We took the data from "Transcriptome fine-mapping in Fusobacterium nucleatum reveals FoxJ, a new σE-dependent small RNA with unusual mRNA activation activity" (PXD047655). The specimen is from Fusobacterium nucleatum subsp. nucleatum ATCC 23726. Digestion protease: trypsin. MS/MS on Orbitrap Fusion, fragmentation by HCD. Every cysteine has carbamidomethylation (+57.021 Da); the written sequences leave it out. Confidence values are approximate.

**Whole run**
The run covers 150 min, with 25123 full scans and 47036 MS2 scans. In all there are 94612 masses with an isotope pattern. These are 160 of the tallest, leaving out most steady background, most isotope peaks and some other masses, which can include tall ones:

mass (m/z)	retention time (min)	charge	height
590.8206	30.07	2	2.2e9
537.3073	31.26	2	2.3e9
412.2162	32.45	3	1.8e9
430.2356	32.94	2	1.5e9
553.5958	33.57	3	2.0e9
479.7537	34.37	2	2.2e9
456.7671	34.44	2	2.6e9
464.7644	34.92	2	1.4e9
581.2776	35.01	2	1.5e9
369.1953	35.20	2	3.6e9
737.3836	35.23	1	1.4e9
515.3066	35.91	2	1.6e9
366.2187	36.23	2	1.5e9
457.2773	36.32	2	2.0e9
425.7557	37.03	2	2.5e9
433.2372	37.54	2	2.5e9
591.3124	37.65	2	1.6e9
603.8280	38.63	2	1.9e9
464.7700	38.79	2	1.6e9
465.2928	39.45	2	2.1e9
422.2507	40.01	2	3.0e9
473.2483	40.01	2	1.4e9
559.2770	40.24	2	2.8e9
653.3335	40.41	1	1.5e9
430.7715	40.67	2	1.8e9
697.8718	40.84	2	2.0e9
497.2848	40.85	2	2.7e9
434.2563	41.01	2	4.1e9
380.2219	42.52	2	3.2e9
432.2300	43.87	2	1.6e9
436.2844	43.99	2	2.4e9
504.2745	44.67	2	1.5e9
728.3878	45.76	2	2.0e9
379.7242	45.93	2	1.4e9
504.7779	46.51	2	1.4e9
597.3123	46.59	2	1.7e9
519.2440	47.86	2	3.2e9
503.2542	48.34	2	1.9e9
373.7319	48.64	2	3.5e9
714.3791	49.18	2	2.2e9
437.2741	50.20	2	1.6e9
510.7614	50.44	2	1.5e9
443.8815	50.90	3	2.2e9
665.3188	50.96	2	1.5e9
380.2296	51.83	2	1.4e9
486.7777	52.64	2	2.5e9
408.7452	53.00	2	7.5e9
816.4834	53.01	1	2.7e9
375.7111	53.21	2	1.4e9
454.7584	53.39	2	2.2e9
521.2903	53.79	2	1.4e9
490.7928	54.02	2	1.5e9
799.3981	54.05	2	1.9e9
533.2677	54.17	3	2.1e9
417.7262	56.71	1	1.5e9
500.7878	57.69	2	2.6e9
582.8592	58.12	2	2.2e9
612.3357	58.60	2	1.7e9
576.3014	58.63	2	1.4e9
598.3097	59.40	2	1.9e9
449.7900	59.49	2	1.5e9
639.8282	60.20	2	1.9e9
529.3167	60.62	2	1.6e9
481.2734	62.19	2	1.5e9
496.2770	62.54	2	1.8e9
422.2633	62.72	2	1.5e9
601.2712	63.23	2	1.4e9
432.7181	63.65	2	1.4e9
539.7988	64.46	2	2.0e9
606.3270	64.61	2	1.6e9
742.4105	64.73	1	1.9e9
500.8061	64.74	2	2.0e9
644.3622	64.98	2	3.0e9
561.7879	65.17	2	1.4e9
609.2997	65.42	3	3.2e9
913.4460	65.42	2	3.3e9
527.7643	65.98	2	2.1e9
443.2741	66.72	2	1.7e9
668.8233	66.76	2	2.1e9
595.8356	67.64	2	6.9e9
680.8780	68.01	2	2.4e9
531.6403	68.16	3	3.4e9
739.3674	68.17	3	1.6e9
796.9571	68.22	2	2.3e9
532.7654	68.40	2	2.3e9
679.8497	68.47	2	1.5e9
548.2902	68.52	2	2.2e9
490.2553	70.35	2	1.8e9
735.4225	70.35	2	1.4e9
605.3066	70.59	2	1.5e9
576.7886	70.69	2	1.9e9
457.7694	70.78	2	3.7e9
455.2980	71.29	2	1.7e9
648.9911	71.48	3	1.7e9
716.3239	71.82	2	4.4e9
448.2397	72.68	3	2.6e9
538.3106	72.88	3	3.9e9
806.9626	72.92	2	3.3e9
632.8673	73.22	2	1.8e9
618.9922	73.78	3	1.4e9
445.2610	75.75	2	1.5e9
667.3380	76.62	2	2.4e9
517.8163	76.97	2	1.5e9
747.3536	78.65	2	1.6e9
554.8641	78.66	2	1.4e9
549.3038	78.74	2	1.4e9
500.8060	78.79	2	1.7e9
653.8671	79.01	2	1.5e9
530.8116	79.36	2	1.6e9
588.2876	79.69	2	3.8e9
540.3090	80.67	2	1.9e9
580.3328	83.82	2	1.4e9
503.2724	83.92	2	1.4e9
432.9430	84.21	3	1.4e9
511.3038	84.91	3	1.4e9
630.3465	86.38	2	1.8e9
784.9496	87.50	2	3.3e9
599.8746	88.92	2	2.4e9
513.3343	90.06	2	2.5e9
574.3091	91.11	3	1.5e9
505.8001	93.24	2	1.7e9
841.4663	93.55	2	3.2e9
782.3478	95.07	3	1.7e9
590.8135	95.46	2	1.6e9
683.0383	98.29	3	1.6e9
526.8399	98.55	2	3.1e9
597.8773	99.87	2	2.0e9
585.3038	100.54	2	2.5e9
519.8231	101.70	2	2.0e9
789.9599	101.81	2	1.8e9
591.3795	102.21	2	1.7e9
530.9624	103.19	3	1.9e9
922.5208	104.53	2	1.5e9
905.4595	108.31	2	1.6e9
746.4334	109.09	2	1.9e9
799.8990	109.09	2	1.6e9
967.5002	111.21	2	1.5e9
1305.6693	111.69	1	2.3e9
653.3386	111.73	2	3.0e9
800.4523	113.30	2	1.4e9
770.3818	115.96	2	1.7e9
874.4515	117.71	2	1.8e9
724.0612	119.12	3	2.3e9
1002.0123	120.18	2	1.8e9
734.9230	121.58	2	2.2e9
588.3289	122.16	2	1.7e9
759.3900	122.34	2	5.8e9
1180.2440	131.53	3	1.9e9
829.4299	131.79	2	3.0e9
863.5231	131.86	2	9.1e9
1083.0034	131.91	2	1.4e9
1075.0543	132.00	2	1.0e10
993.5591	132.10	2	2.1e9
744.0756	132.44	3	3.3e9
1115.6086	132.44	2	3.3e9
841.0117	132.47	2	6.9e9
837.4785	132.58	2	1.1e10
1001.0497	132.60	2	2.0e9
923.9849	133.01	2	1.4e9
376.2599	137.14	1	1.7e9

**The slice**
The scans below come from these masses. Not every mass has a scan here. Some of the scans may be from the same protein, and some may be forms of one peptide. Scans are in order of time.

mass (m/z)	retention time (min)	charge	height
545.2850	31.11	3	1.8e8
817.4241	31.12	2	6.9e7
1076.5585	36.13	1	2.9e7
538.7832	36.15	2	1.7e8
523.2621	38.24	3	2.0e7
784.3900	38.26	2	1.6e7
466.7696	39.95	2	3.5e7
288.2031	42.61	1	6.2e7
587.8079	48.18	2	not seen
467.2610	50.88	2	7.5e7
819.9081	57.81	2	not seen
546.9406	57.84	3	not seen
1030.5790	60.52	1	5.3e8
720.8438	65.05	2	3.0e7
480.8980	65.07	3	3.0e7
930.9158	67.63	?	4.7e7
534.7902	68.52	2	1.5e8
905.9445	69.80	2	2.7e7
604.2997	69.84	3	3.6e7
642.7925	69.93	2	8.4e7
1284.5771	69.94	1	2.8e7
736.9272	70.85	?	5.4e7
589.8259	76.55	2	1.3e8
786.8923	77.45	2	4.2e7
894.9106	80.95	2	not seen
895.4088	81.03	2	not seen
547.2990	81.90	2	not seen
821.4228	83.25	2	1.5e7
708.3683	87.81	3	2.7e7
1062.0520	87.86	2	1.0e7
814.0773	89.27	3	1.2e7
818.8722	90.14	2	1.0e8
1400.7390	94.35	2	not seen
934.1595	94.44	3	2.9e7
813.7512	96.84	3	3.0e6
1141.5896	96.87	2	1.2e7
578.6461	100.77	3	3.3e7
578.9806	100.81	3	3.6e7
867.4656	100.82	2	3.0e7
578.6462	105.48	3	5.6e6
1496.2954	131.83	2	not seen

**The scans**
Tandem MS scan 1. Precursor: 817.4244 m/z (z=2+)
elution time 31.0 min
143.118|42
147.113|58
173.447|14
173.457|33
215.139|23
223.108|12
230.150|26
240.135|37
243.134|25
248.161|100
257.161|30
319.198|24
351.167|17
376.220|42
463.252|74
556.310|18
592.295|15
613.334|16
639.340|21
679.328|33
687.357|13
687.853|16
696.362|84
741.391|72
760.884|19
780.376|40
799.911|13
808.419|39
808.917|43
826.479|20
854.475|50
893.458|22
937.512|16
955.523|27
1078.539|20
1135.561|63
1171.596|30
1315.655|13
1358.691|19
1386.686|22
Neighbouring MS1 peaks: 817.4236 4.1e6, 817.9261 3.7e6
Annotation: 248.161 y2 | 696.362 y14^2 | 463.252 y5 | 741.391 b7 | 1135.561 y12 | 147.113 y1 | 854.475 b8 | 808.917 prec-17^2 | 376.220 y4 | 780.376 y8 | 808.419 prec-18^2 | 679.328 y7 | 1171.596 b11 | 257.161 int NK(+14.02) | 955.523 b9 | 230.150 y2-18 | 243.134 b2 | 319.198 y3 | 215.139 a2 | 893.458 y9 | 1386.686 b14 | 639.340 y13^2 | 826.479 a8 | 1078.539 y11 | 1358.691 a14 | 760.884 y15^2 | 556.310 b5 | 613.334 b6 | 687.853 y14-17^2 | 937.512 b9-18 | 592.295 y6 | 1315.655 b13 | 687.357 y14-18^2
Candidates:
#1 IENK(+14.02)GGQITSESGATK (90%)
From: Outer membrane autotransporter barrel domain protein (HMPREF0397_0489, D5RBA4)

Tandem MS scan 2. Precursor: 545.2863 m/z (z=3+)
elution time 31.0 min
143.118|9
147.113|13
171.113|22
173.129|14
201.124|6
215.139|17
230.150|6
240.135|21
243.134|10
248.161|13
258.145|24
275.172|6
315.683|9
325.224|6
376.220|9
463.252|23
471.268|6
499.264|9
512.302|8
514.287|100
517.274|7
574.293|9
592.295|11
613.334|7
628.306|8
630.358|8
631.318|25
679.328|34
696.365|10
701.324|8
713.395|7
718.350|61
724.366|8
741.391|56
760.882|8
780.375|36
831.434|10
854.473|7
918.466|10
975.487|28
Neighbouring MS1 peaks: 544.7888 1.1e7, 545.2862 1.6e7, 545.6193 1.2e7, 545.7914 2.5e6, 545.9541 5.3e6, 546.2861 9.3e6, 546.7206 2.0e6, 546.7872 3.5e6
Same neutral mass as scan 1, at another charge and at about the same time. Recurring here: that scan's y2, y4, y5, y6, y7, y8, y14^2 and y15^2.
Annotation: 741.391 b7 | 780.375 y8 | 679.328 y7 | 463.252 y5 | 215.139 a2 | 248.161 y2 | 147.113 y1 | 592.295 y6 | 243.134 b2 | 696.365 y14^2 | 376.220 y4 | 724.366 b7-17 | 760.882 y15^2 | 613.334 b6 | 713.395 a7 | 854.473 b8 | 230.150 y2-18
Candidates:
#1 IENK(+14.02)GGQITSESGATK (85%)
#2 none of these (15%)
From: Outer membrane autotransporter barrel domain protein (HMPREF0397_0489, D5RBA4)

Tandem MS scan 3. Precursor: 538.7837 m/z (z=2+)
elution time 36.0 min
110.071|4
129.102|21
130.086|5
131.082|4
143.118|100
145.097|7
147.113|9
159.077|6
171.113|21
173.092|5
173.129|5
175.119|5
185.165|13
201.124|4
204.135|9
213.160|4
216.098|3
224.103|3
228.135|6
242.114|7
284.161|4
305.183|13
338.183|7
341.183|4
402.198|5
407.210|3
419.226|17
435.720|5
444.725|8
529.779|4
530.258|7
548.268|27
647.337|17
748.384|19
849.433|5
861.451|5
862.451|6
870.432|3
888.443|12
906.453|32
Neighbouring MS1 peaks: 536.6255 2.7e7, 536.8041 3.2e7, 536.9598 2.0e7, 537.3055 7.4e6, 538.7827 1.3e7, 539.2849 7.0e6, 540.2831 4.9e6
Annotation: 143.118 a2 | 906.453 y9 | 548.268 y5 | 129.102 y1-18 | 171.113 b2 | 748.384 y7 | 647.337 y6 | 419.226 y4 | 305.183 y3 | 888.443 y9-18 | 204.135 y2 | 147.113 y1 | 444.725 y9-18^2 | 530.258 y5-18 | 159.077 int GT | 228.135 b3 | 130.086 y1-17 | 402.198 y4-17 | 173.129 int TV-28 | 849.433 y8 | 529.779 prec-18^2 | 131.082 int GT-28 | 201.124 int TV | 216.098 int NT
Candidates:
#1 GIGTTVENTGK (99%)
From: Outer membrane autotransporter barrel domain protein (HMPREF0397_0489, D5RBA4)

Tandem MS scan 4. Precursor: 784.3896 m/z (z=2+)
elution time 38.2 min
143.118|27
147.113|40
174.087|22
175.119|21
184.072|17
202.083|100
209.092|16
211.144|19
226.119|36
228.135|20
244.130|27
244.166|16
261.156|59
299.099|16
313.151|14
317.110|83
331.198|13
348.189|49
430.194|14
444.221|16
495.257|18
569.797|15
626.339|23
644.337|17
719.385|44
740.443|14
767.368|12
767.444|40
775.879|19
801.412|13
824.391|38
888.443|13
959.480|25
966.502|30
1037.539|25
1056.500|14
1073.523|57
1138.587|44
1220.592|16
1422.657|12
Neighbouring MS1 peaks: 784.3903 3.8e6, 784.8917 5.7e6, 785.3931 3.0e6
Annotation: 202.083 b2 | 317.110 b3 | 261.156 y2 | 1073.523 b11 | 348.189 y3 | 1138.587 y11 | 147.113 y1 | 824.391 y8 | 966.502 y9 | 244.130 y2-17 | 959.480 b10 | 1037.539 y10 | 626.339 y12^2 | 174.087 a2 | 775.879 prec-17^2 | 495.257 y4 | 184.072 b2-18 | 1220.592 b12 | 299.099 b3-18 | 569.797 y11^2 | 1056.500 b11-17 | 430.194 b4 | 801.412 b8 | 888.443 b9 | 767.368 y7
Candidates:
#1 NSDITAK(+14.02)GSANFSNK (90%)
From: Outer membrane autotransporter barrel domain protein (HMPREF0397_0489, D5RBA4)

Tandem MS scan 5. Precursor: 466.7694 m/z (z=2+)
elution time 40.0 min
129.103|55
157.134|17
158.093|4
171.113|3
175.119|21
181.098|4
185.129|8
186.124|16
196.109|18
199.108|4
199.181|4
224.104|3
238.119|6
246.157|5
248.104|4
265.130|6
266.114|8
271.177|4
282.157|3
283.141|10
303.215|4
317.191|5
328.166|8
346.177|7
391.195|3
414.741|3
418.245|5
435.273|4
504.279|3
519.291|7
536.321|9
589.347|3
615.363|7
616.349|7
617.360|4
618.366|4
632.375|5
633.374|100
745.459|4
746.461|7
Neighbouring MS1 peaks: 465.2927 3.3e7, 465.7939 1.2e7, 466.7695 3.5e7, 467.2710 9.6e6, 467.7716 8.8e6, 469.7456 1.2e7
Annotation: 633.374 y5 | 175.119 y1 | 186.124 int GK | 283.141 b3-17 | 536.321 y4 | 328.166 int PTF-18 | 519.291 y4-17 | 616.349 y5-17 | 615.363 y5-18 | 346.177 int PTF | 317.191 y5^2 | 418.245 y3-17 | 199.108 int PT | 181.098 int PT-18 | 435.273 y3 | 158.093 y1-17 | 271.177 y2-17 | 282.157 b3-18 | 171.113 int PT-28
Candidates:
#1 NGKPTFLR (99%)
From: Outer membrane autotransporter barrel domain protein (HMPREF0397_0489, D5RBA4)

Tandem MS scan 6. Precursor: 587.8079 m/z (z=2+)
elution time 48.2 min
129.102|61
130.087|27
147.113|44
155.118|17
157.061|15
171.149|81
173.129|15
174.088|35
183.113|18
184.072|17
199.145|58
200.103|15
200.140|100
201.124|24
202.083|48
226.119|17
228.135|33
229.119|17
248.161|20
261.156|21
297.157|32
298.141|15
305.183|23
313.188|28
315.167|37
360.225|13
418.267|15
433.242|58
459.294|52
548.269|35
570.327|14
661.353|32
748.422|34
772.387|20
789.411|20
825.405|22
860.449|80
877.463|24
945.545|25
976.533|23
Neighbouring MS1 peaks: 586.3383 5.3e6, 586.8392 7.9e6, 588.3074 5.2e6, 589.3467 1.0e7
Annotation: 860.449 y9 | 129.102 y1-18 | 433.242 y5 | 202.083 b2 | 147.113 y1 | 315.167 b3 | 174.088 a2 | 548.269 y6 | 661.353 y7 | 297.157 b3-18 | 313.188 int IAQ | 130.087 y1-17 | 201.124 int SI | 305.183 y3 | 772.387 y8-17 | 248.161 y2 | 789.411 y8 | 183.113 int SI-18 | 229.119 int LD | 184.072 b2-18 | 298.141 b3-17 | 173.129 int SI-28 | 200.103 int AQ
Candidates:
#1 NSIAQLDGAGTK (99%)
From: Outer membrane autotransporter barrel domain protein (HMPREF0397_0489, D5RBA4)

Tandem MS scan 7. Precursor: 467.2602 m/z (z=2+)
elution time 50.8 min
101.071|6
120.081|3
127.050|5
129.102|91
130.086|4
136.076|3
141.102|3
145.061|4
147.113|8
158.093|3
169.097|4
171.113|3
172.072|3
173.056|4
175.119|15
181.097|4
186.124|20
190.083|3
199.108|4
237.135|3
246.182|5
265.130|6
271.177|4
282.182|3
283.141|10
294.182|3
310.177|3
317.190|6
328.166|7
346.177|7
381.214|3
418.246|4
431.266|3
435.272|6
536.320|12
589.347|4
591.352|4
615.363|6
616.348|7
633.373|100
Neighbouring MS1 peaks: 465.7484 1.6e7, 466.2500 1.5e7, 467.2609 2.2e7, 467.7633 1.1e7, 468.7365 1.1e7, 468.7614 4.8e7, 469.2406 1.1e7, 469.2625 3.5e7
Relative to scan 5, this peptide measures about 0.98 Da heavier. The peaks in common include that scan's y1, y3, y4, y5 and y5^2.
Annotation: 633.373 y5 | 186.124 int GK | 175.119 y1 | 536.320 y4 | 283.141 b3-18 | 328.166 int PTF-18 | 616.348 y5-17 | 346.177 int PTF | 615.363 y5-18 | 317.190 y5^2 | 435.272 y3 | 181.097 int PT-18 | 271.177 y2-17 | 145.061 a2 | 199.108 int PT | 173.056 b2 | 418.246 y3-17 | 120.081 imm. F | 158.093 y1-17 | 171.113 int PT-28
Candidates:
#1 N(+0.98)GKPTFLR (98%)
From: Outer membrane autotransporter barrel domain protein (HMPREF0397_0489, D5RBA4)

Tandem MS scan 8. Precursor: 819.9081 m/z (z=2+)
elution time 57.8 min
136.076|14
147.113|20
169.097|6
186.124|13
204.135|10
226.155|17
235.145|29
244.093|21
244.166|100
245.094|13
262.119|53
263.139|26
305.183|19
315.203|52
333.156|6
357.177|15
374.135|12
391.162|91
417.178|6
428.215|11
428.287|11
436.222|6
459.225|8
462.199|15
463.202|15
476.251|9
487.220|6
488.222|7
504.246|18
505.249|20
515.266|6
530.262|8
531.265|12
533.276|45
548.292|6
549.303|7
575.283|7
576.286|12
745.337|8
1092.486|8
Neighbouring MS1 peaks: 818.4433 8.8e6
Annotation: 533.276 y5 | 235.145 a2 | 263.139 b2 | 147.113 y1 | 305.183 y3 | 136.076 imm. Y | 186.124 y2-18 | 204.135 y2 | 1092.486 y10 | 436.222 y4 | 515.266 y5-18 | 487.220 y9-18^2
Candidates:
#1 VYVGKTDDIDPMTGK (99%)
From: Outer membrane autotransporter barrel domain protein (HMPREF0397_0489, D5RBA4)

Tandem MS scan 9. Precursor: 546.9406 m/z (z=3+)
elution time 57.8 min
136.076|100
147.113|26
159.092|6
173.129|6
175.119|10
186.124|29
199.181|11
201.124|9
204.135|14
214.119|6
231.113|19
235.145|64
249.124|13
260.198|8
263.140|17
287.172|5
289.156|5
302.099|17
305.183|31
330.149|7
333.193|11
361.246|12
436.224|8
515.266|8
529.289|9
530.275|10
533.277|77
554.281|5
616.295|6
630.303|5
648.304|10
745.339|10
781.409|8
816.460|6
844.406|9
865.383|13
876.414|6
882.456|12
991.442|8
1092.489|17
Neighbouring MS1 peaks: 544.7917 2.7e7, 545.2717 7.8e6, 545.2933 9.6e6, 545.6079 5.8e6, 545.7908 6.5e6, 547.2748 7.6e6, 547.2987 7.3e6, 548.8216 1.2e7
The same neutral mass as scan 8, at another charge and at about the same time. The peaks in common include scan 8's b2, y1, y2, y3, y4, y5 and y10.
Annotation: 136.076 imm. Y | 533.277 y5 | 235.145 a2 | 305.183 y3 | 186.124 y2-18 | 147.113 y1 | 263.140 b2 | 1092.489 y10 | 204.135 y2 | 648.304 y6 | 515.266 y5-18 | 991.442 y9 | 436.224 y4 | 330.149 int PMT | 876.414 y8 | 287.172 y3-18
Candidates:
#1 VYVGKTDDIDPMTGK (99%)
From: Outer membrane autotransporter barrel domain protein (HMPREF0397_0489, D5RBA4)

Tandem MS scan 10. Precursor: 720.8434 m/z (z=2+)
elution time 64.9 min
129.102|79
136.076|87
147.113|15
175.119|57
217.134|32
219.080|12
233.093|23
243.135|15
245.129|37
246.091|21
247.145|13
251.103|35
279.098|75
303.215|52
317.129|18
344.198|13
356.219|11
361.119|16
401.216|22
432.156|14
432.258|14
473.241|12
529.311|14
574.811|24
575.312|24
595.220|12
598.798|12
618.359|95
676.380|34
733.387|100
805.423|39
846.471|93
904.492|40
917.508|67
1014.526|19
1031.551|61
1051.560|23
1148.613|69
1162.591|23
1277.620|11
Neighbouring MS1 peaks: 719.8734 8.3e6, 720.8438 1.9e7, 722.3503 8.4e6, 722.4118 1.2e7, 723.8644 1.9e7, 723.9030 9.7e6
Annotation: 733.387 y6 | 618.359 y5 | 846.471 y7 | 136.076 imm. Y | 279.098 b2 | 917.508 y8 | 1031.551 y9 | 175.119 y1 | 303.215 y2 | 251.103 a2 | 1162.591 y10 | 246.091 int MN | 1014.526 y9-17 | 317.129 int MNA | 361.119 int DMN | 432.258 y3 | 432.156 int DMNA | 595.220 b5 | 1277.620 y11
Candidates:
#1 YDMNALDSVEKR (99%)
From: Outer membrane autotransporter barrel domain protein (HMPREF0397_0489, D5RBA4)

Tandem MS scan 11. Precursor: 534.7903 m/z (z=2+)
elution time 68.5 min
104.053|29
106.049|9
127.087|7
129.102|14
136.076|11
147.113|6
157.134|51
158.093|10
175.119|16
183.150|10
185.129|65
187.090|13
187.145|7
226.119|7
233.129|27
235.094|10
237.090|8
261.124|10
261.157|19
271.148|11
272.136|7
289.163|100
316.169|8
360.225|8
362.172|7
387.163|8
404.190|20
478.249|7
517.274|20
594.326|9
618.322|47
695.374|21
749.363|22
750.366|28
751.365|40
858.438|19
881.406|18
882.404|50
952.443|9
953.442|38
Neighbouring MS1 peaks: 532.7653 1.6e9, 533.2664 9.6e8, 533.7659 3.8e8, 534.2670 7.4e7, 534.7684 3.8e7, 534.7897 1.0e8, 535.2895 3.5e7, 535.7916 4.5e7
Annotation: 695.374 y6 | 858.438 y7 | 261.157 y2 | 129.102 y1-18 | 136.076 imm. Y | 183.150 a2 | 594.326 y5 | 360.225 y3 | 478.249 y8^2 | 147.113 y1
Candidates:
#1 LPYTSFVNK (90%)
From: Outer membrane autotransporter barrel domain protein (HMPREF0397_0489, D5RBA4)

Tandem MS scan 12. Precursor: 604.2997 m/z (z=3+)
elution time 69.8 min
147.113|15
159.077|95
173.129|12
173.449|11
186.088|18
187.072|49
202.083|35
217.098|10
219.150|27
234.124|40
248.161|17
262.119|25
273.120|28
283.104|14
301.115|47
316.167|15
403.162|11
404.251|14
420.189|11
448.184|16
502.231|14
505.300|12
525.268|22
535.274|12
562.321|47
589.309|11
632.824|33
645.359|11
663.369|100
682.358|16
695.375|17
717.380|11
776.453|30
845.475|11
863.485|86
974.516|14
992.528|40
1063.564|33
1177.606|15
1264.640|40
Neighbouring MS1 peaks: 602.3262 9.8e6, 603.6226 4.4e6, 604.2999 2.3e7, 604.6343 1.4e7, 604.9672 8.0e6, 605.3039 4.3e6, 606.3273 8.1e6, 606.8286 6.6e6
Annotation: 663.369 y6 | 159.077 a2 | 863.485 y8 | 187.072 b2 | 301.115 b3 | 562.321 y5 | 992.528 y9 | 1264.640 y12 | 234.124 int NF-28 | 202.083 int SN | 1063.564 y10 | 632.824 y12^2 | 776.453 y7 | 273.120 a3 | 262.119 int NF | 186.088 int AN | 682.358 y13^2 | 448.184 b4 | 147.113 y1 | 1177.606 y11 | 404.251 y3 | 974.516 y9-18 | 283.104 b3-18 | 505.300 y4 | 589.309 y11^2 | 845.475 y8-18 | 645.359 y6-18 | 420.189 a4
Candidates:
#1 DANFVSNAESITGTK(+14.02)DK (75%)
#2 DANFVSNAESITGTKD(+14.02)K (10%)
Same sequence; the site is what is uncertain.
From: Outer membrane autotransporter barrel domain protein (HMPREF0397_0489, D5RBA4)

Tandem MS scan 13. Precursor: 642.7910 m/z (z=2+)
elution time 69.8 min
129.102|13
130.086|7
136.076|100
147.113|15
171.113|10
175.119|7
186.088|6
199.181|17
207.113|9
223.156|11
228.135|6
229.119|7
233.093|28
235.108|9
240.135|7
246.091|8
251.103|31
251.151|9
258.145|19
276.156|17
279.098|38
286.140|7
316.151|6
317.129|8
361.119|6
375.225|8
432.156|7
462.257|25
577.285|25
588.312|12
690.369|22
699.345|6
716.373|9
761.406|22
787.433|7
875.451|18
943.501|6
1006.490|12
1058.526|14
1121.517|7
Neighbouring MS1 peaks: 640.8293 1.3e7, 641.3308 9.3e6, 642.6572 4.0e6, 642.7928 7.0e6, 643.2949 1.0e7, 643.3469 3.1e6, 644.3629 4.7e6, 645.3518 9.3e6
Against scan 10, this peptide measures about 156.10 Da lighter. Shared peaks include scan 10's b2. Moved by the same mass: that scan's y2 to 147.113 (y1 here), y3 to 276.156 (y2 here), y5 to 462.257 (y4 here), y6 to 577.285 (y5 here), y7 to 690.369 (y6 here).
Annotation: 136.076 imm. Y | 279.098 b2 | 251.103 a2 | 462.257 y4 | 577.285 y5 | 690.369 y6 | 761.406 y7 | 258.145 y2-18 | 875.451 y8 | 276.156 y2 | 147.113 y1 | 129.102 y1-18 | 1006.490 y9 | 317.129 int MNA | 246.091 int MN | 375.225 y3 | 432.156 int DMNA | 130.086 y1-17 | 1121.517 y10 | 229.119 int LD | 361.119 int DMN | 186.088 int NA | 316.151 int LDS
Candidates:
#1 YDMNALDSVEK (99%)
From: Outer membrane autotransporter barrel domain protein (HMPREF0397_0489, D5RBA4)

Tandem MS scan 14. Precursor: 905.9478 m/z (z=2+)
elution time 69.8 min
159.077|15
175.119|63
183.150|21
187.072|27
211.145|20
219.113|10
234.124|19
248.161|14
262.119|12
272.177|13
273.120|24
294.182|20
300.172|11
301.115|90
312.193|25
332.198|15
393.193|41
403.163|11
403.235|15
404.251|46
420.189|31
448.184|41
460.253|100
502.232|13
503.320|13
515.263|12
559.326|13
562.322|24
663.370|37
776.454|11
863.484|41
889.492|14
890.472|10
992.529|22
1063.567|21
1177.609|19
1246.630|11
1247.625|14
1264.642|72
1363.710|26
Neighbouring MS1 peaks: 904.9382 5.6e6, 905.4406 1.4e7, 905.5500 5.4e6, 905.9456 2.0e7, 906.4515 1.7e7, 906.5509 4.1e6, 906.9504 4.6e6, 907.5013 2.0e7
Annotation: none made
Candidates: no confident match

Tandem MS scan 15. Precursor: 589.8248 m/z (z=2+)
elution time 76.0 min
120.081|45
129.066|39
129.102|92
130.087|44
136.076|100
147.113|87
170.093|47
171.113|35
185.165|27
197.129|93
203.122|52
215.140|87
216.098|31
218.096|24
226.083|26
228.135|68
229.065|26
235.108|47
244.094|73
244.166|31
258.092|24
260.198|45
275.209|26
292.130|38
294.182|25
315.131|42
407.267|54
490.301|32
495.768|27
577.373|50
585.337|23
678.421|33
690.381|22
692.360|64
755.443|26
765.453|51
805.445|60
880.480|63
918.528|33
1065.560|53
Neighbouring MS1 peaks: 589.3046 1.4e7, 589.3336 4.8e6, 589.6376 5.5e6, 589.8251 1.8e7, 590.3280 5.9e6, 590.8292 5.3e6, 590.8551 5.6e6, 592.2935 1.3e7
Annotation: 129.102 y1-18 | 147.113 y1 | 880.480 y8 | 407.267 y3 | 1065.560 y10 | 765.453 y7 | 577.373 y5 | 120.081 imm. F | 260.198 y2 | 130.087 y1-17 | 171.113 b2 | 678.421 y6 | 495.768 y9-18^2
Candidates:
#1 LGQDSTGLFLK (99%)
From: Outer membrane autotransporter barrel domain protein (HMPREF0397_0489, D5RBA4)
Another precursor seems to contribute: EINEAYQILSDSQKK, charge 3, m/z 589.30; its peaks: 275.209 y2 | 490.301 y4 | 692.360 y6 | 805.445 y7 | 918.528 y8

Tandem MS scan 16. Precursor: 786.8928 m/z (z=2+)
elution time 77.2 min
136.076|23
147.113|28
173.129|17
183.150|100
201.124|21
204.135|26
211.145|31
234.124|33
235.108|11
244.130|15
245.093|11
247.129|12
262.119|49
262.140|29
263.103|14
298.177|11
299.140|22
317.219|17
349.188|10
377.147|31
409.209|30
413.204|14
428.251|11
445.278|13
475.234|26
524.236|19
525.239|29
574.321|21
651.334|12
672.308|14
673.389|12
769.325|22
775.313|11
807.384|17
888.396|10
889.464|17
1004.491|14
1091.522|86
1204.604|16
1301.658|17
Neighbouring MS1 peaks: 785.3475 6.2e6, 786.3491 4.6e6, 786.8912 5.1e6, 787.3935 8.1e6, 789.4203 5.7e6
Annotation: 1091.522 y10 | 147.113 y1 | 204.135 y2 | 574.321 y5 | 889.464 y8 | 1301.658 y12 | 317.219 y3 | 1204.604 y11 | 244.130 a3 | 1004.491 y9 | 413.204 int PISD | 445.278 y4 | 651.334 y12^2 | 673.389 y6 | 298.177 int PIS | 428.251 y4-17
Candidates:
#1 N(+0.98)GVPISDSEVEQIGK (95%)
From: Outer membrane autotransporter barrel domain protein (HMPREF0397_0489, D5RBA4)

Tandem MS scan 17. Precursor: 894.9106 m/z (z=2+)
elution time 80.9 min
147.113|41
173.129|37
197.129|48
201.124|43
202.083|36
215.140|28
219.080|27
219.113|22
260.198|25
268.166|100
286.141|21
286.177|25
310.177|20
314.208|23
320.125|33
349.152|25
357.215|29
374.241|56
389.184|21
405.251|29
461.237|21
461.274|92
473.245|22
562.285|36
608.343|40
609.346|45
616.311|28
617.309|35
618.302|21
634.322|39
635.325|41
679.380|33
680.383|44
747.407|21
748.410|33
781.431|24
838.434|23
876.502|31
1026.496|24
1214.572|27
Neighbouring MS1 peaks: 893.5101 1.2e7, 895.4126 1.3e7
Annotation: 147.113 y1 | 562.285 y5 | 1214.572 y11 | 219.080 b2 | 1026.496 y9 | 838.434 y7 | 461.237 y4 | 389.184 b4
Candidates:
#1 MSLGDASTGMYLTNAEK (99%)
From: Outer membrane autotransporter barrel domain protein (HMPREF0397_0489, D5RBA4)

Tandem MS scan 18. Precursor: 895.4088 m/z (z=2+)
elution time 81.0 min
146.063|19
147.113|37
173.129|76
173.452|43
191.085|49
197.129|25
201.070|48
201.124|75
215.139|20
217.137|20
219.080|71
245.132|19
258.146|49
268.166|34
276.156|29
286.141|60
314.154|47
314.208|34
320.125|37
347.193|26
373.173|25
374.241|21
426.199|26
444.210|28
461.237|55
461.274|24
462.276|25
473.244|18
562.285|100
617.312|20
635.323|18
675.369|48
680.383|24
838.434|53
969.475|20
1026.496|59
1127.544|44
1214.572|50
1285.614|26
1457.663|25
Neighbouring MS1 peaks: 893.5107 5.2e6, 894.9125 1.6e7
Annotation: 562.285 y5 | 173.129 int SL-28 | 201.124 int SL | 219.080 b2 | 286.141 int LGD | 1026.496 y9 | 461.237 y4 | 838.434 y7 | 1214.572 y11 | 258.146 y2-18 | 191.085 a2 | 201.070 b2-18 | 675.369 y6 | 314.154 b3-18 | 1127.544 y10 | 147.113 y1 | 276.156 y2 | 444.210 y4-17 | 347.193 y3 | 1285.614 y12 | 373.173 int SLGD | 1457.663 y14 | 197.129 int LT-18 | 215.139 int LT | 969.475 y8
Candidates:
#1 MSLGDASTGMYLTNAEK at M+1 (99%)
From: Outer membrane autotransporter barrel domain protein (HMPREF0397_0489, D5RBA4)

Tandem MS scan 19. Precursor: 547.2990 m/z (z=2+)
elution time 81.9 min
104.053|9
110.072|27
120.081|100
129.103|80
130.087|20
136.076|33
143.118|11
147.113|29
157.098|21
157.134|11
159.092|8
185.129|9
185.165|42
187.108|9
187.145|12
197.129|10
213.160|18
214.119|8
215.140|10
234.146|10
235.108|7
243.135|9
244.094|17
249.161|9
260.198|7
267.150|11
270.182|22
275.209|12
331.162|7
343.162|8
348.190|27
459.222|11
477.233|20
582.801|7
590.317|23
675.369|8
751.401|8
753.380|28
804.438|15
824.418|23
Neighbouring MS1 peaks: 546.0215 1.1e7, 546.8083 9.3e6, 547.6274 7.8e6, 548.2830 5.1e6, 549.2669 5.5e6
Annotation: 129.103 a2 | 185.165 int VL-28 | 136.076 imm. Y | 147.113 y1 | 753.380 y6 | 348.190 y3 | 824.418 y7 | 590.317 y5 | 270.182 b3 | 157.098 b2 | 130.087 y1-17 | 477.233 y4 | 213.160 int VL | 244.094 int EN | 459.222 y4-18 | 157.134 int LA-28 | 215.140 int LE-28 | 234.146 y2 | 185.129 int LA | 243.135 int LE | 235.108 int AY | 331.162 y3-17
Candidates:
#1 GVLAYLENSK (99%)
From: Outer membrane autotransporter barrel domain protein (HMPREF0397_0489, D5RBA4)

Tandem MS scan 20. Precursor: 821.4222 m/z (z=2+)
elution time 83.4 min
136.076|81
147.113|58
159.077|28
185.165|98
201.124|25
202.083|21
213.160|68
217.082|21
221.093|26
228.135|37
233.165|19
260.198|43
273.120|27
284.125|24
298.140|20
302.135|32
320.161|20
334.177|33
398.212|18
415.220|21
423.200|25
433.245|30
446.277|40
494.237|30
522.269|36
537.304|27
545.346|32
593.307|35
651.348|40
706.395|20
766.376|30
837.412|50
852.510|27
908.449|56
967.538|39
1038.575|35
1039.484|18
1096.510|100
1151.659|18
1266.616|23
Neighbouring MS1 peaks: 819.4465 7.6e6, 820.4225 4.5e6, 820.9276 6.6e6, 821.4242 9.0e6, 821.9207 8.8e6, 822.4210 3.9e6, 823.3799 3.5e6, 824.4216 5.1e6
Annotation: 1096.510 y11 | 185.165 a2 | 136.076 imm. Y | 213.160 b2 | 147.113 y1 | 908.449 y9 | 837.412 y8 | 260.198 y2 | 651.348 y6 | 228.135 int GIG | 334.177 int YGI | 433.245 b4 | 766.376 y7 | 537.304 y5 | 221.093 int YG | 1266.616 y13 | 320.161 int VYG | 1039.484 y10
Candidates:
#1 IVYGIGMAADNGGYIK (99%)
From: Outer membrane autotransporter barrel domain protein (HMPREF0397_0489, D5RBA4)

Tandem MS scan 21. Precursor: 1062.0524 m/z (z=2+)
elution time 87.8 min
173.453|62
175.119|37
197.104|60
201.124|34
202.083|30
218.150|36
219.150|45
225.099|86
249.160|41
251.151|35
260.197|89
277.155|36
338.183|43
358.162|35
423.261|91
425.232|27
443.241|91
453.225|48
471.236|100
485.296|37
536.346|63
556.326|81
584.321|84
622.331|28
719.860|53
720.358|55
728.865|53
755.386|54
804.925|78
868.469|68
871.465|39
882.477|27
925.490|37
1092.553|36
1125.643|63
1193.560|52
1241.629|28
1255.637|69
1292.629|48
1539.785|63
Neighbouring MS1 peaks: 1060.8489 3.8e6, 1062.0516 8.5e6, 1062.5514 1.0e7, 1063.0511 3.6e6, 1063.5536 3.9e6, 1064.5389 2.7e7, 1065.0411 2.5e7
Annotation: 471.236 b4 | 443.241 a4 | 423.261 y3 | 260.197 y2 | 225.099 int SH | 584.321 b5 | 556.326 a5 | 1255.637 y11 | 868.469 b8 | 536.346 y4 | 1539.785 y14 | 197.104 int SH-28 | 720.358 b14-18^2 13C | 755.386 b7 | 719.860 b14-18^2 | 728.865 b14^2 | 453.225 b4-18 | 219.150 a2 | 338.183 int SHL | 249.160 int LY-28 | 925.490 b9 | 277.155 int LY | 251.151 int HL | 1241.629 b12 | 882.477 y7
Candidates:
#1 FVSHLGNLGSTQNTMLYLK (99%)
From: Outer membrane autotransporter barrel domain protein (HMPREF0397_0489, D5RBA4)

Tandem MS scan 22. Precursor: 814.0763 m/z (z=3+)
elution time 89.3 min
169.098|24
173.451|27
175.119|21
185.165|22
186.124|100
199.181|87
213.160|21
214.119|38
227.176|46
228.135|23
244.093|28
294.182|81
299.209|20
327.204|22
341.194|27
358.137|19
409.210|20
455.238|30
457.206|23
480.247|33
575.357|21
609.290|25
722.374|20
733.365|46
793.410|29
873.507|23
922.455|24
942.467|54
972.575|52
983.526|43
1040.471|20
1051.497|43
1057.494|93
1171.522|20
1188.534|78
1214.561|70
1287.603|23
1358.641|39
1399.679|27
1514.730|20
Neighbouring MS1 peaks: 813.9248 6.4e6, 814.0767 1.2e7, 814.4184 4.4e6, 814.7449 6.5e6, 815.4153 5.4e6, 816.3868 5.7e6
Annotation: 186.124 a2 | 1057.494 y10 | 1188.534 y11 | 942.467 y9 | 983.526 b10 | 1358.641 y13 | 214.119 b2 | 455.238 y4 | 244.093 int NE | 341.194 y3 | 228.135 int GVA | 457.206 b4 | 1287.603 y12 | 185.165 int LV-28 | 327.204 int GLVG | 213.160 int LV | 1040.471 y10-17 | 1514.730 y15 | 358.137 int NEN
Candidates:
#1 VNENVTGLVGVAVMN(+0.98)GSTLENHGK (90%)
From: Outer membrane autotransporter barrel domain protein (HMPREF0397_0489, D5RBA4)

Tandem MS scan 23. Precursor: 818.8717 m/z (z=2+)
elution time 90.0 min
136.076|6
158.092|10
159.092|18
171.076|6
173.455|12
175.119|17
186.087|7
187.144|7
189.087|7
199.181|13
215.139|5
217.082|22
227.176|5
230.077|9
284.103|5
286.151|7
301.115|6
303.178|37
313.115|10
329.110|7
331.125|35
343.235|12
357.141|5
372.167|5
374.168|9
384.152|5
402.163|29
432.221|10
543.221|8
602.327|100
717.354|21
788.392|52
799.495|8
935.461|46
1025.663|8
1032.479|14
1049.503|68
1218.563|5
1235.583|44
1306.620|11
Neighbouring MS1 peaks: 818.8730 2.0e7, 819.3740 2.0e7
Annotation: 602.327 y5 | 1049.503 y9 | 788.392 y7 | 935.461 y8 | 1235.583 y10 | 303.178 y2 | 331.125 b3 | 402.163 b4 | 217.082 b2 | 717.354 y6 | 159.092 imm. W | 175.119 y1 | 1032.479 y9-17 | 1306.620 y11 | 313.115 b3-18 | 158.092 y1-17 | 432.221 y3 | 374.168 a4 | 286.151 y2-17 | 186.087 int NA | 189.087 a2 | 1218.563 y10-17 | 372.167 int NAW | 384.152 b4-18
Candidates:
#1 SENAWNFADGLEQR (80%)
#2 TDNAWNFADGLEQR (10%)
Different peptides fit this precursor.

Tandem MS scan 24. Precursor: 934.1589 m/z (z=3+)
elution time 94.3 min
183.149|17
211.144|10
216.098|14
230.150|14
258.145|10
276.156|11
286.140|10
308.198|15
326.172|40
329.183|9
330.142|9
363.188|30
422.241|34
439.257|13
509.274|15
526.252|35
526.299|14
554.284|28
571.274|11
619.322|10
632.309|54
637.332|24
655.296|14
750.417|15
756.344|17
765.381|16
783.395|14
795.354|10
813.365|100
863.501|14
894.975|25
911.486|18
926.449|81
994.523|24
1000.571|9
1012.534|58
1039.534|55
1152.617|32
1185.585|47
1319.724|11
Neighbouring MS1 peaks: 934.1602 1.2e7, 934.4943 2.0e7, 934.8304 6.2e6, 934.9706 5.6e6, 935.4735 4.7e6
Annotation: 813.365 y7 | 926.449 y8 | 1012.534 b10 | 1039.534 y9 | 326.172 int PID | 526.252 y4 | 422.241 int PPIN | 1152.617 y10 | 363.188 y3 | 554.284 int PIDID | 894.975 y16^2 | 637.332 int PPINSQ | 994.523 b10-18 | 911.486 b9 | 756.344 y6 | 183.149 int PI-28 | 308.198 int PPI | 509.274 int PPINS | 655.296 y5 | 230.150 b2 | 216.098 int SQ | 439.257 int PIDI | 1319.724 b13 | 276.156 y2 | 795.354 y7-18 | 258.145 y2-18 | 211.144 int PI | 286.140 int IDG | 329.183 int SQL | 330.142 int NSQ
Candidates:
#1 TKPIDIDGATPPINSQLIIGTEYSEK (99%)
From: Outer membrane autotransporter barrel domain protein (HMPREF0397_0489, D5RBA4)

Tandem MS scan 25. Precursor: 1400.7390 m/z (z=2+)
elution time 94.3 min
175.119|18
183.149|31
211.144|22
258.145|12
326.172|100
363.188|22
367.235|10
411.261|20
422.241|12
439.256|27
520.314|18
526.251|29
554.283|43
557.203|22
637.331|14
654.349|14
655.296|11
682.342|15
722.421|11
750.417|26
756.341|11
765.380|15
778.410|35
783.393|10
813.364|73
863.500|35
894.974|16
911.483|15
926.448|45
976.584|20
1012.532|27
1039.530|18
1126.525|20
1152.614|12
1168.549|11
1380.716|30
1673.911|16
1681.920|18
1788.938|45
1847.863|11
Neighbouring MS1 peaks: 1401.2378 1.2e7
The same neutral mass as scan 24, at another charge and at about the same time. The peaks in common include that scan's y4, y5, y6, y7, y8, y9, y10 and y16^2.
Annotation: 326.172 int PID | 813.364 y7 | 926.448 y8 | 1788.938 y16 | 554.283 int PIDID | 526.251 y4 | 1012.532 b10 | 439.256 int PIDI | 363.188 y3 | 1039.530 y9 | 894.974 y16^2 | 911.483 b9 | 637.331 int PPINSQ | 422.241 int PPIN | 1152.614 y10 | 258.145 y2-18 | 655.296 y5 | 756.341 y6
Candidates:
#1 TKPIDIDGATPPINSQLIIGTEYSEK (90%)
From: Outer membrane autotransporter barrel domain protein (HMPREF0397_0489, D5RBA4)

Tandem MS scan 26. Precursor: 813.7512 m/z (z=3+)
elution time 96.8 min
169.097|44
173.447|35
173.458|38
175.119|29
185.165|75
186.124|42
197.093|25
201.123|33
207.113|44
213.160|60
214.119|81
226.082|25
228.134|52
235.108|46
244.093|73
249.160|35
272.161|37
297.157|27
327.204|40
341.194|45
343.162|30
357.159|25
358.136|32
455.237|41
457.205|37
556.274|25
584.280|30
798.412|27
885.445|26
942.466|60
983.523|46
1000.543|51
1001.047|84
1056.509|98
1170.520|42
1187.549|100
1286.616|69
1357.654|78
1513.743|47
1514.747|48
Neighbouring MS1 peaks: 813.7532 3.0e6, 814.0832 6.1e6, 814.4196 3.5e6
Against scan 22, this peptide measures about 0.98 Da lighter. The peaks in common include that scan's b2, b4, b10, y3, y4 and y9. Moved by the same mass: that scan's y10 to 1056.509, y11 to 1187.549, y12 to 1286.616, y13 to 1357.654, y15 to 1513.743.
Annotation: 1187.549 y11 | 1056.509 y10 | 214.119 b2 | 1357.654 y13 | 185.165 int LV-28 | 244.093 int NE | 1286.616 y12 | 213.160 int LV | 942.466 y9 | 228.134 int GVA | 1514.747 y15 13C | 1513.743 y15 | 983.523 b10 | 341.194 y3 | 186.124 a2 | 1170.520 y11-17 | 455.237 y4 | 327.204 int GLVG | 457.205 b4 | 272.161 int TGL | 201.123 int VT | 358.136 int NEN | 343.162 b3 | 584.280 y5 | 798.412 y7 | 885.445 y8 | 556.274 b5 | 226.082 int NE-18 | 197.093 b2-17
Candidates:
#1 VNENVTGLVGVAVMNGSTLENHGK (99%)
From: Outer membrane autotransporter barrel domain protein (HMPREF0397_0489, D5RBA4)

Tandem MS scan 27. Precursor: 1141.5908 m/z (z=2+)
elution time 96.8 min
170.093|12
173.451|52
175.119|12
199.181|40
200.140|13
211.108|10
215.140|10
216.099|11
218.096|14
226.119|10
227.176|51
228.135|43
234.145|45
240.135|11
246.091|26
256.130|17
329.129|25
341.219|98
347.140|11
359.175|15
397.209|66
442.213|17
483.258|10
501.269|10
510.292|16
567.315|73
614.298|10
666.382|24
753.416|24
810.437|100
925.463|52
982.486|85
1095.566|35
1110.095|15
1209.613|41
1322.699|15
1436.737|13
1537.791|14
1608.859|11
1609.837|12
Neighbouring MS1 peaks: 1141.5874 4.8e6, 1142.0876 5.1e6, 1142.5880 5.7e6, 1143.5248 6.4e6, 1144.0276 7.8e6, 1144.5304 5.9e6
Annotation: 810.437 y8 | 341.219 b3 | 982.486 y10 | 567.315 y5 | 397.209 y3 | 925.463 y9 | 227.176 b2 | 234.145 y2 | 228.135 int LN | 1209.613 y12 | 199.181 a2 | 1095.566 y11 | 246.091 int NM | 329.129 int NMT-18 | 753.416 y7 | 666.382 y6 | 510.292 y4 | 1322.699 y13 | 359.175 int LNM | 1537.791 y15 | 218.096 int NM-28 | 1436.737 y14 | 200.140 int LN-28 | 347.140 int NMT | 216.099 int TN
Candidates:
#1 ILNMTTATNINLGN(+0.98)GSVGLYSK (99%)
From: Outer membrane autotransporter barrel domain protein (HMPREF0397_0489, D5RBA4)

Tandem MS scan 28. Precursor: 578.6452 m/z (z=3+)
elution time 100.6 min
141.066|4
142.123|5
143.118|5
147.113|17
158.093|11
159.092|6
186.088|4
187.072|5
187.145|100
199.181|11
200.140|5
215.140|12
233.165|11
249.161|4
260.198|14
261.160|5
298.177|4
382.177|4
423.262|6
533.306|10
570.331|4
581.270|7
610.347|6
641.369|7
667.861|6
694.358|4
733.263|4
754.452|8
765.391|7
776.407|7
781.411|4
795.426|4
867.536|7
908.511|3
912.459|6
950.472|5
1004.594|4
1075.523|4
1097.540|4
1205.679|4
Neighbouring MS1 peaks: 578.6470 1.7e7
Annotation: 187.145 a2 | 147.113 y1 | 260.198 y2 | 215.140 b2 | 158.093 int NA-28 | 754.452 y6 | 867.536 y7 | 641.369 y5 | 667.861 y12^2 | 423.262 y3 | 610.347 y11^2 | 187.072 int AN(+0.98) | 186.088 int NA | 1004.594 y8 | 570.331 y4 | 382.177 int AFY
Candidates:
#1 TINAN(+0.98)GASHLIAFYIK (98%)
From: Outer membrane autotransporter barrel domain protein (HMPREF0397_0489, D5RBA4)

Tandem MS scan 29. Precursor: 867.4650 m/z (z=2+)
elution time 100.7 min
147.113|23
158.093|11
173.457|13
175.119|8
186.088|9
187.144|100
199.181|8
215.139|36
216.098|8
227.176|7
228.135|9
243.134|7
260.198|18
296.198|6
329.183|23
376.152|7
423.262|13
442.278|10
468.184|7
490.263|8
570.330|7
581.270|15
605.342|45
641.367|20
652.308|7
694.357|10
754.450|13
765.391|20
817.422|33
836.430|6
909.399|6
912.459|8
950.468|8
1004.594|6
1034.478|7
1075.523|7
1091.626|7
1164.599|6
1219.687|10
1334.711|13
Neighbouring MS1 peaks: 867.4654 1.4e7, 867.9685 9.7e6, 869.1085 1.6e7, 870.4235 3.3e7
The same neutral mass as scan 28, in a different charge state and at about the same time. The peaks in common include that scan's b2, y1, y2, y3, y4, y5, y6 and y8.
Annotation: 187.144 a2 | 215.139 b2 | 147.113 y1 | 329.183 b3 | 641.367 y5 | 260.198 y2 | 754.450 y6 | 423.262 y3 | 1334.711 y12 | 158.093 int NA-28 | 1219.687 y11 | 228.135 int IN | 186.088 int NA | 199.181 int LI-28 | 216.098 int GAS | 570.330 y4 | 227.176 int LI | 1091.626 y9 | 1164.599 b12 | 1004.594 y8
Candidates:
#1 TINAN(+0.98)GASHLIAFYIK (99%)
From: Outer membrane autotransporter barrel domain protein (HMPREF0397_0489, D5RBA4)

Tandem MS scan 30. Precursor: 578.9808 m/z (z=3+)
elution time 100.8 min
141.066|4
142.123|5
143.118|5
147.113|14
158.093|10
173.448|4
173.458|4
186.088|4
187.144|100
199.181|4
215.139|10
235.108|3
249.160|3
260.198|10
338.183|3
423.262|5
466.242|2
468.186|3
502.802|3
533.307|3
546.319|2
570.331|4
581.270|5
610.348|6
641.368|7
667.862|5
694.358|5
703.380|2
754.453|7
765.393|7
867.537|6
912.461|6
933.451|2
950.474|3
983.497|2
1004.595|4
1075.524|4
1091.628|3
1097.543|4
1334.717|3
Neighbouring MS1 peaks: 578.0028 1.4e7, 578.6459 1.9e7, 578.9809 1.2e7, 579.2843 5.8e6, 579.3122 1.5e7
Annotation: 187.144 a2 | 147.113 y1 | 260.198 y2 | 158.093 int NA-28 | 215.139 b2 | 754.453 y6 | 641.368 y5 | 867.537 y7 | 610.348 y11^2 | 667.862 y12^2 | 423.262 y3 | 1004.595 y8 | 186.088 int NA | 570.331 y4 | 502.802 y8^2 | 1334.717 y12 | 338.183 int SHL | 1091.628 y9 | 703.380 y13^2 | 546.319 y9^2
Candidates:
#1 TINAN(+0.98)GASHLIAFYIK at M+1 (90%)
From: Outer membrane autotransporter barrel domain protein (HMPREF0397_0489, D5RBA4)

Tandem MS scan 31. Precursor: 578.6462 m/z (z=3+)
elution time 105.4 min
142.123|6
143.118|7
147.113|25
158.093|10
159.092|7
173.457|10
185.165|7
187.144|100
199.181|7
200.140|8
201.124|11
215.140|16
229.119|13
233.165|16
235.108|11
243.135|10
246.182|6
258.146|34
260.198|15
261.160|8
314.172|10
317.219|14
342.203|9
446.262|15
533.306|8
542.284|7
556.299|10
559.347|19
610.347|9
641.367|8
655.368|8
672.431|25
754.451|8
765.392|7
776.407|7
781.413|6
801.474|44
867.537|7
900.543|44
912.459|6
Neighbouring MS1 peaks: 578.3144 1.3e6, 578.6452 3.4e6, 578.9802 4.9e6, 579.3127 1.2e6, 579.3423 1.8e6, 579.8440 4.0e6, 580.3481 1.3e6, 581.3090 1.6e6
The same neutral mass as scan 29, in a different charge state, but 5 min later. The peaks in common include that scan's b2, y1, y2, y5 and y6.
Annotation: 187.144 a2 | 147.113 y1 | 215.140 b2 | 260.198 y2 | 610.347 y11^2 | 754.451 y6 | 641.367 y5 | 867.537 y7
Candidates:
#1 TINAN(+0.98)GASHLIAFYIK (70%)
#2 TIN(+0.98)ANGASHLIAFYIK (15%)
#3 none of these (15%)
From: Outer membrane autotransporter barrel domain protein (HMPREF0397_0489, D5RBA4)

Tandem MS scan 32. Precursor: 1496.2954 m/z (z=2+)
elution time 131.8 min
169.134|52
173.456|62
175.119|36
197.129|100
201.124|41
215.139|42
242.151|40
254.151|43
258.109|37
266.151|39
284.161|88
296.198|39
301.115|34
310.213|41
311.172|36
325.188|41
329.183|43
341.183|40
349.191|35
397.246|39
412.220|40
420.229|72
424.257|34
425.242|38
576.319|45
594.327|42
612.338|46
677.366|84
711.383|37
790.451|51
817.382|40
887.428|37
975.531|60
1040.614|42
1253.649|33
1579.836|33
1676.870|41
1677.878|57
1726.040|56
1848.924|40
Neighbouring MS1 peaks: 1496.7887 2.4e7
Annotation: 197.129 b2-18 | 284.161 b3-18 | 677.366 y7 | 420.229 y4 | 975.531 y10 | 1677.878 y16 13C | 790.451 y8 | 612.338 b7-18 | 576.319 y6 | 329.183 int SIAG | 215.139 b2 | 1676.870 y16 | 310.213 int PVL | 201.124 y2-17 | 242.151 int QI | 397.246 b4-18 | 425.242 int PVLD | 349.191 y3 | 1253.649 y24^2
Candidates:
#1 LTSIAGSLTWIATPVLDNYGQITGVAMAK (90%)
From: Outer membrane autotransporter barrel domain protein (HMPREF0397_0489, D5RBA4)

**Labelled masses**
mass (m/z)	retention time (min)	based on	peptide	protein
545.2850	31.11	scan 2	IENK(+14.02)GGQITSESGATK	Outer membrane autotransporter barrel domain protein (D5RBA4)
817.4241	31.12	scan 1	IENK(+14.02)GGQITSESGATK	Outer membrane autotransporter barrel domain protein (D5RBA4)
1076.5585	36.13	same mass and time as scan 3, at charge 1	GIGTTVENTGK	Outer membrane autotransporter barrel domain protein (D5RBA4)
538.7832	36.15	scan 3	GIGTTVENTGK	Outer membrane autotransporter barrel domain protein (D5RBA4)
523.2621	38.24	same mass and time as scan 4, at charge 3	NSDITAK(+14.02)GSANFSNK	Outer membrane autotransporter barrel domain protein (D5RBA4)
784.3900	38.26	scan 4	NSDITAK(+14.02)GSANFSNK	Outer membrane autotransporter barrel domain protein (D5RBA4)
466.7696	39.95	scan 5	NGKPTFLR	Outer membrane autotransporter barrel domain protein (D5RBA4)
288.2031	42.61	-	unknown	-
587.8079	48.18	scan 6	NSIAQLDGAGTK	Outer membrane autotransporter barrel domain protein (D5RBA4)
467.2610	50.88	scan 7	N(+0.98)GKPTFLR	Outer membrane autotransporter barrel domain protein (D5RBA4)
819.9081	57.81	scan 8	VYVGKTDDIDPMTGK	Outer membrane autotransporter barrel domain protein (D5RBA4)
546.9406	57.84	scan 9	VYVGKTDDIDPMTGK	Outer membrane autotransporter barrel domain protein (D5RBA4)
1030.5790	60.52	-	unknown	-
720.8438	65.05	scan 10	YDMNALDSVEKR	Outer membrane autotransporter barrel domain protein (D5RBA4)
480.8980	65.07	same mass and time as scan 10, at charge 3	YDMNALDSVEKR	Outer membrane autotransporter barrel domain protein (D5RBA4)
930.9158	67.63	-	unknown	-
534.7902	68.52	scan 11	LPYTSFVNK	Outer membrane autotransporter barrel domain protein (D5RBA4)
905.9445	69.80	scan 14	unknown	-
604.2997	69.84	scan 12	DANFVSNAESITGTK(+14.02)DK (site uncertain)	Outer membrane autotransporter barrel domain protein (D5RBA4)
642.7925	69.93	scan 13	YDMNALDSVEK	Outer membrane autotransporter barrel domain protein (D5RBA4)
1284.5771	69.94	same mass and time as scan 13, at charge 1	YDMNALDSVEK	Outer membrane autotransporter barrel domain protein (D5RBA4)
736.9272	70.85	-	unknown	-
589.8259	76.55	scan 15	LGQDSTGLFLK	Outer membrane autotransporter barrel domain protein (D5RBA4)
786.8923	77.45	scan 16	N(+0.98)GVPISDSEVEQIGK	Outer membrane autotransporter barrel domain protein (D5RBA4)
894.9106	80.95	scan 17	MSLGDASTGMYLTNAEK	Outer membrane autotransporter barrel domain protein (D5RBA4)
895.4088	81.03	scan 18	MSLGDASTGMYLTNAEK at M+1	Outer membrane autotransporter barrel domain protein (D5RBA4)
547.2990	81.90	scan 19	GVLAYLENSK	Outer membrane autotransporter barrel domain protein (D5RBA4)
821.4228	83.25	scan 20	IVYGIGMAADNGGYIK	Outer membrane autotransporter barrel domain protein (D5RBA4)
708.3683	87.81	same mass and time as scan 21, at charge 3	FVSHLGNLGSTQNTMLYLK	Outer membrane autotransporter barrel domain protein (D5RBA4)
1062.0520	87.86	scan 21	FVSHLGNLGSTQNTMLYLK	Outer membrane autotransporter barrel domain protein (D5RBA4)
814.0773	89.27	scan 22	VNENVTGLVGVAVMN(+0.98)GSTLENHGK	Outer membrane autotransporter barrel domain protein (D5RBA4)
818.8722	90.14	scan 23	SENAWNFADGLEQR (uncertain)	-
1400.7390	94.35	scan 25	TKPIDIDGATPPINSQLIIGTEYSEK	Outer membrane autotransporter barrel domain protein (D5RBA4)
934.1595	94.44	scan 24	TKPIDIDGATPPINSQLIIGTEYSEK	Outer membrane autotransporter barrel domain protein (D5RBA4)
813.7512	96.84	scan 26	VNENVTGLVGVAVMNGSTLENHGK	Outer membrane autotransporter barrel domain protein (D5RBA4)
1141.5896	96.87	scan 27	ILNMTTATNINLGN(+0.98)GSVGLYSK	Outer membrane autotransporter barrel domain protein (D5RBA4)
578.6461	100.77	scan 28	TINAN(+0.98)GASHLIAFYIK	Outer membrane autotransporter barrel domain protein (D5RBA4)
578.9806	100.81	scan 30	TINAN(+0.98)GASHLIAFYIK at M+1	Outer membrane autotransporter barrel domain protein (D5RBA4)
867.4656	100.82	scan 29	TINAN(+0.98)GASHLIAFYIK	Outer membrane autotransporter barrel domain protein (D5RBA4)
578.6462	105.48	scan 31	TINAN(+0.98)GASHLIAFYIK (uncertain)	Outer membrane autotransporter barrel domain protein (D5RBA4)
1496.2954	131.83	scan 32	LTSIAGSLTWIATPVLDNYGQITGVAMAK	Outer membrane autotransporter barrel domain protein (D5RBA4)

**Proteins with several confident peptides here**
- Scans 1, 2, 3, 4, 5, 6, 7, 8, 9, 10, 11, 12, 13, 15, 16, 17, 18, 19, 20, 21, 22, 24, 25, 26, 27, 28, 29, 30, 31 and 32: 21 peptides of Outer membrane autotransporter barrel domain protein (HMPREF0397_0489, D5RBA4). These scans cover residues 2541-2573, 2593-2614, 2670-2725, 2753-2780, 3008-3023, 3058-3072, 3080-3095, 3114-3124, 3171-3194, 3288-3310, 3333-3358, 3385-3422 and 3437-3448 of its 3786 residues.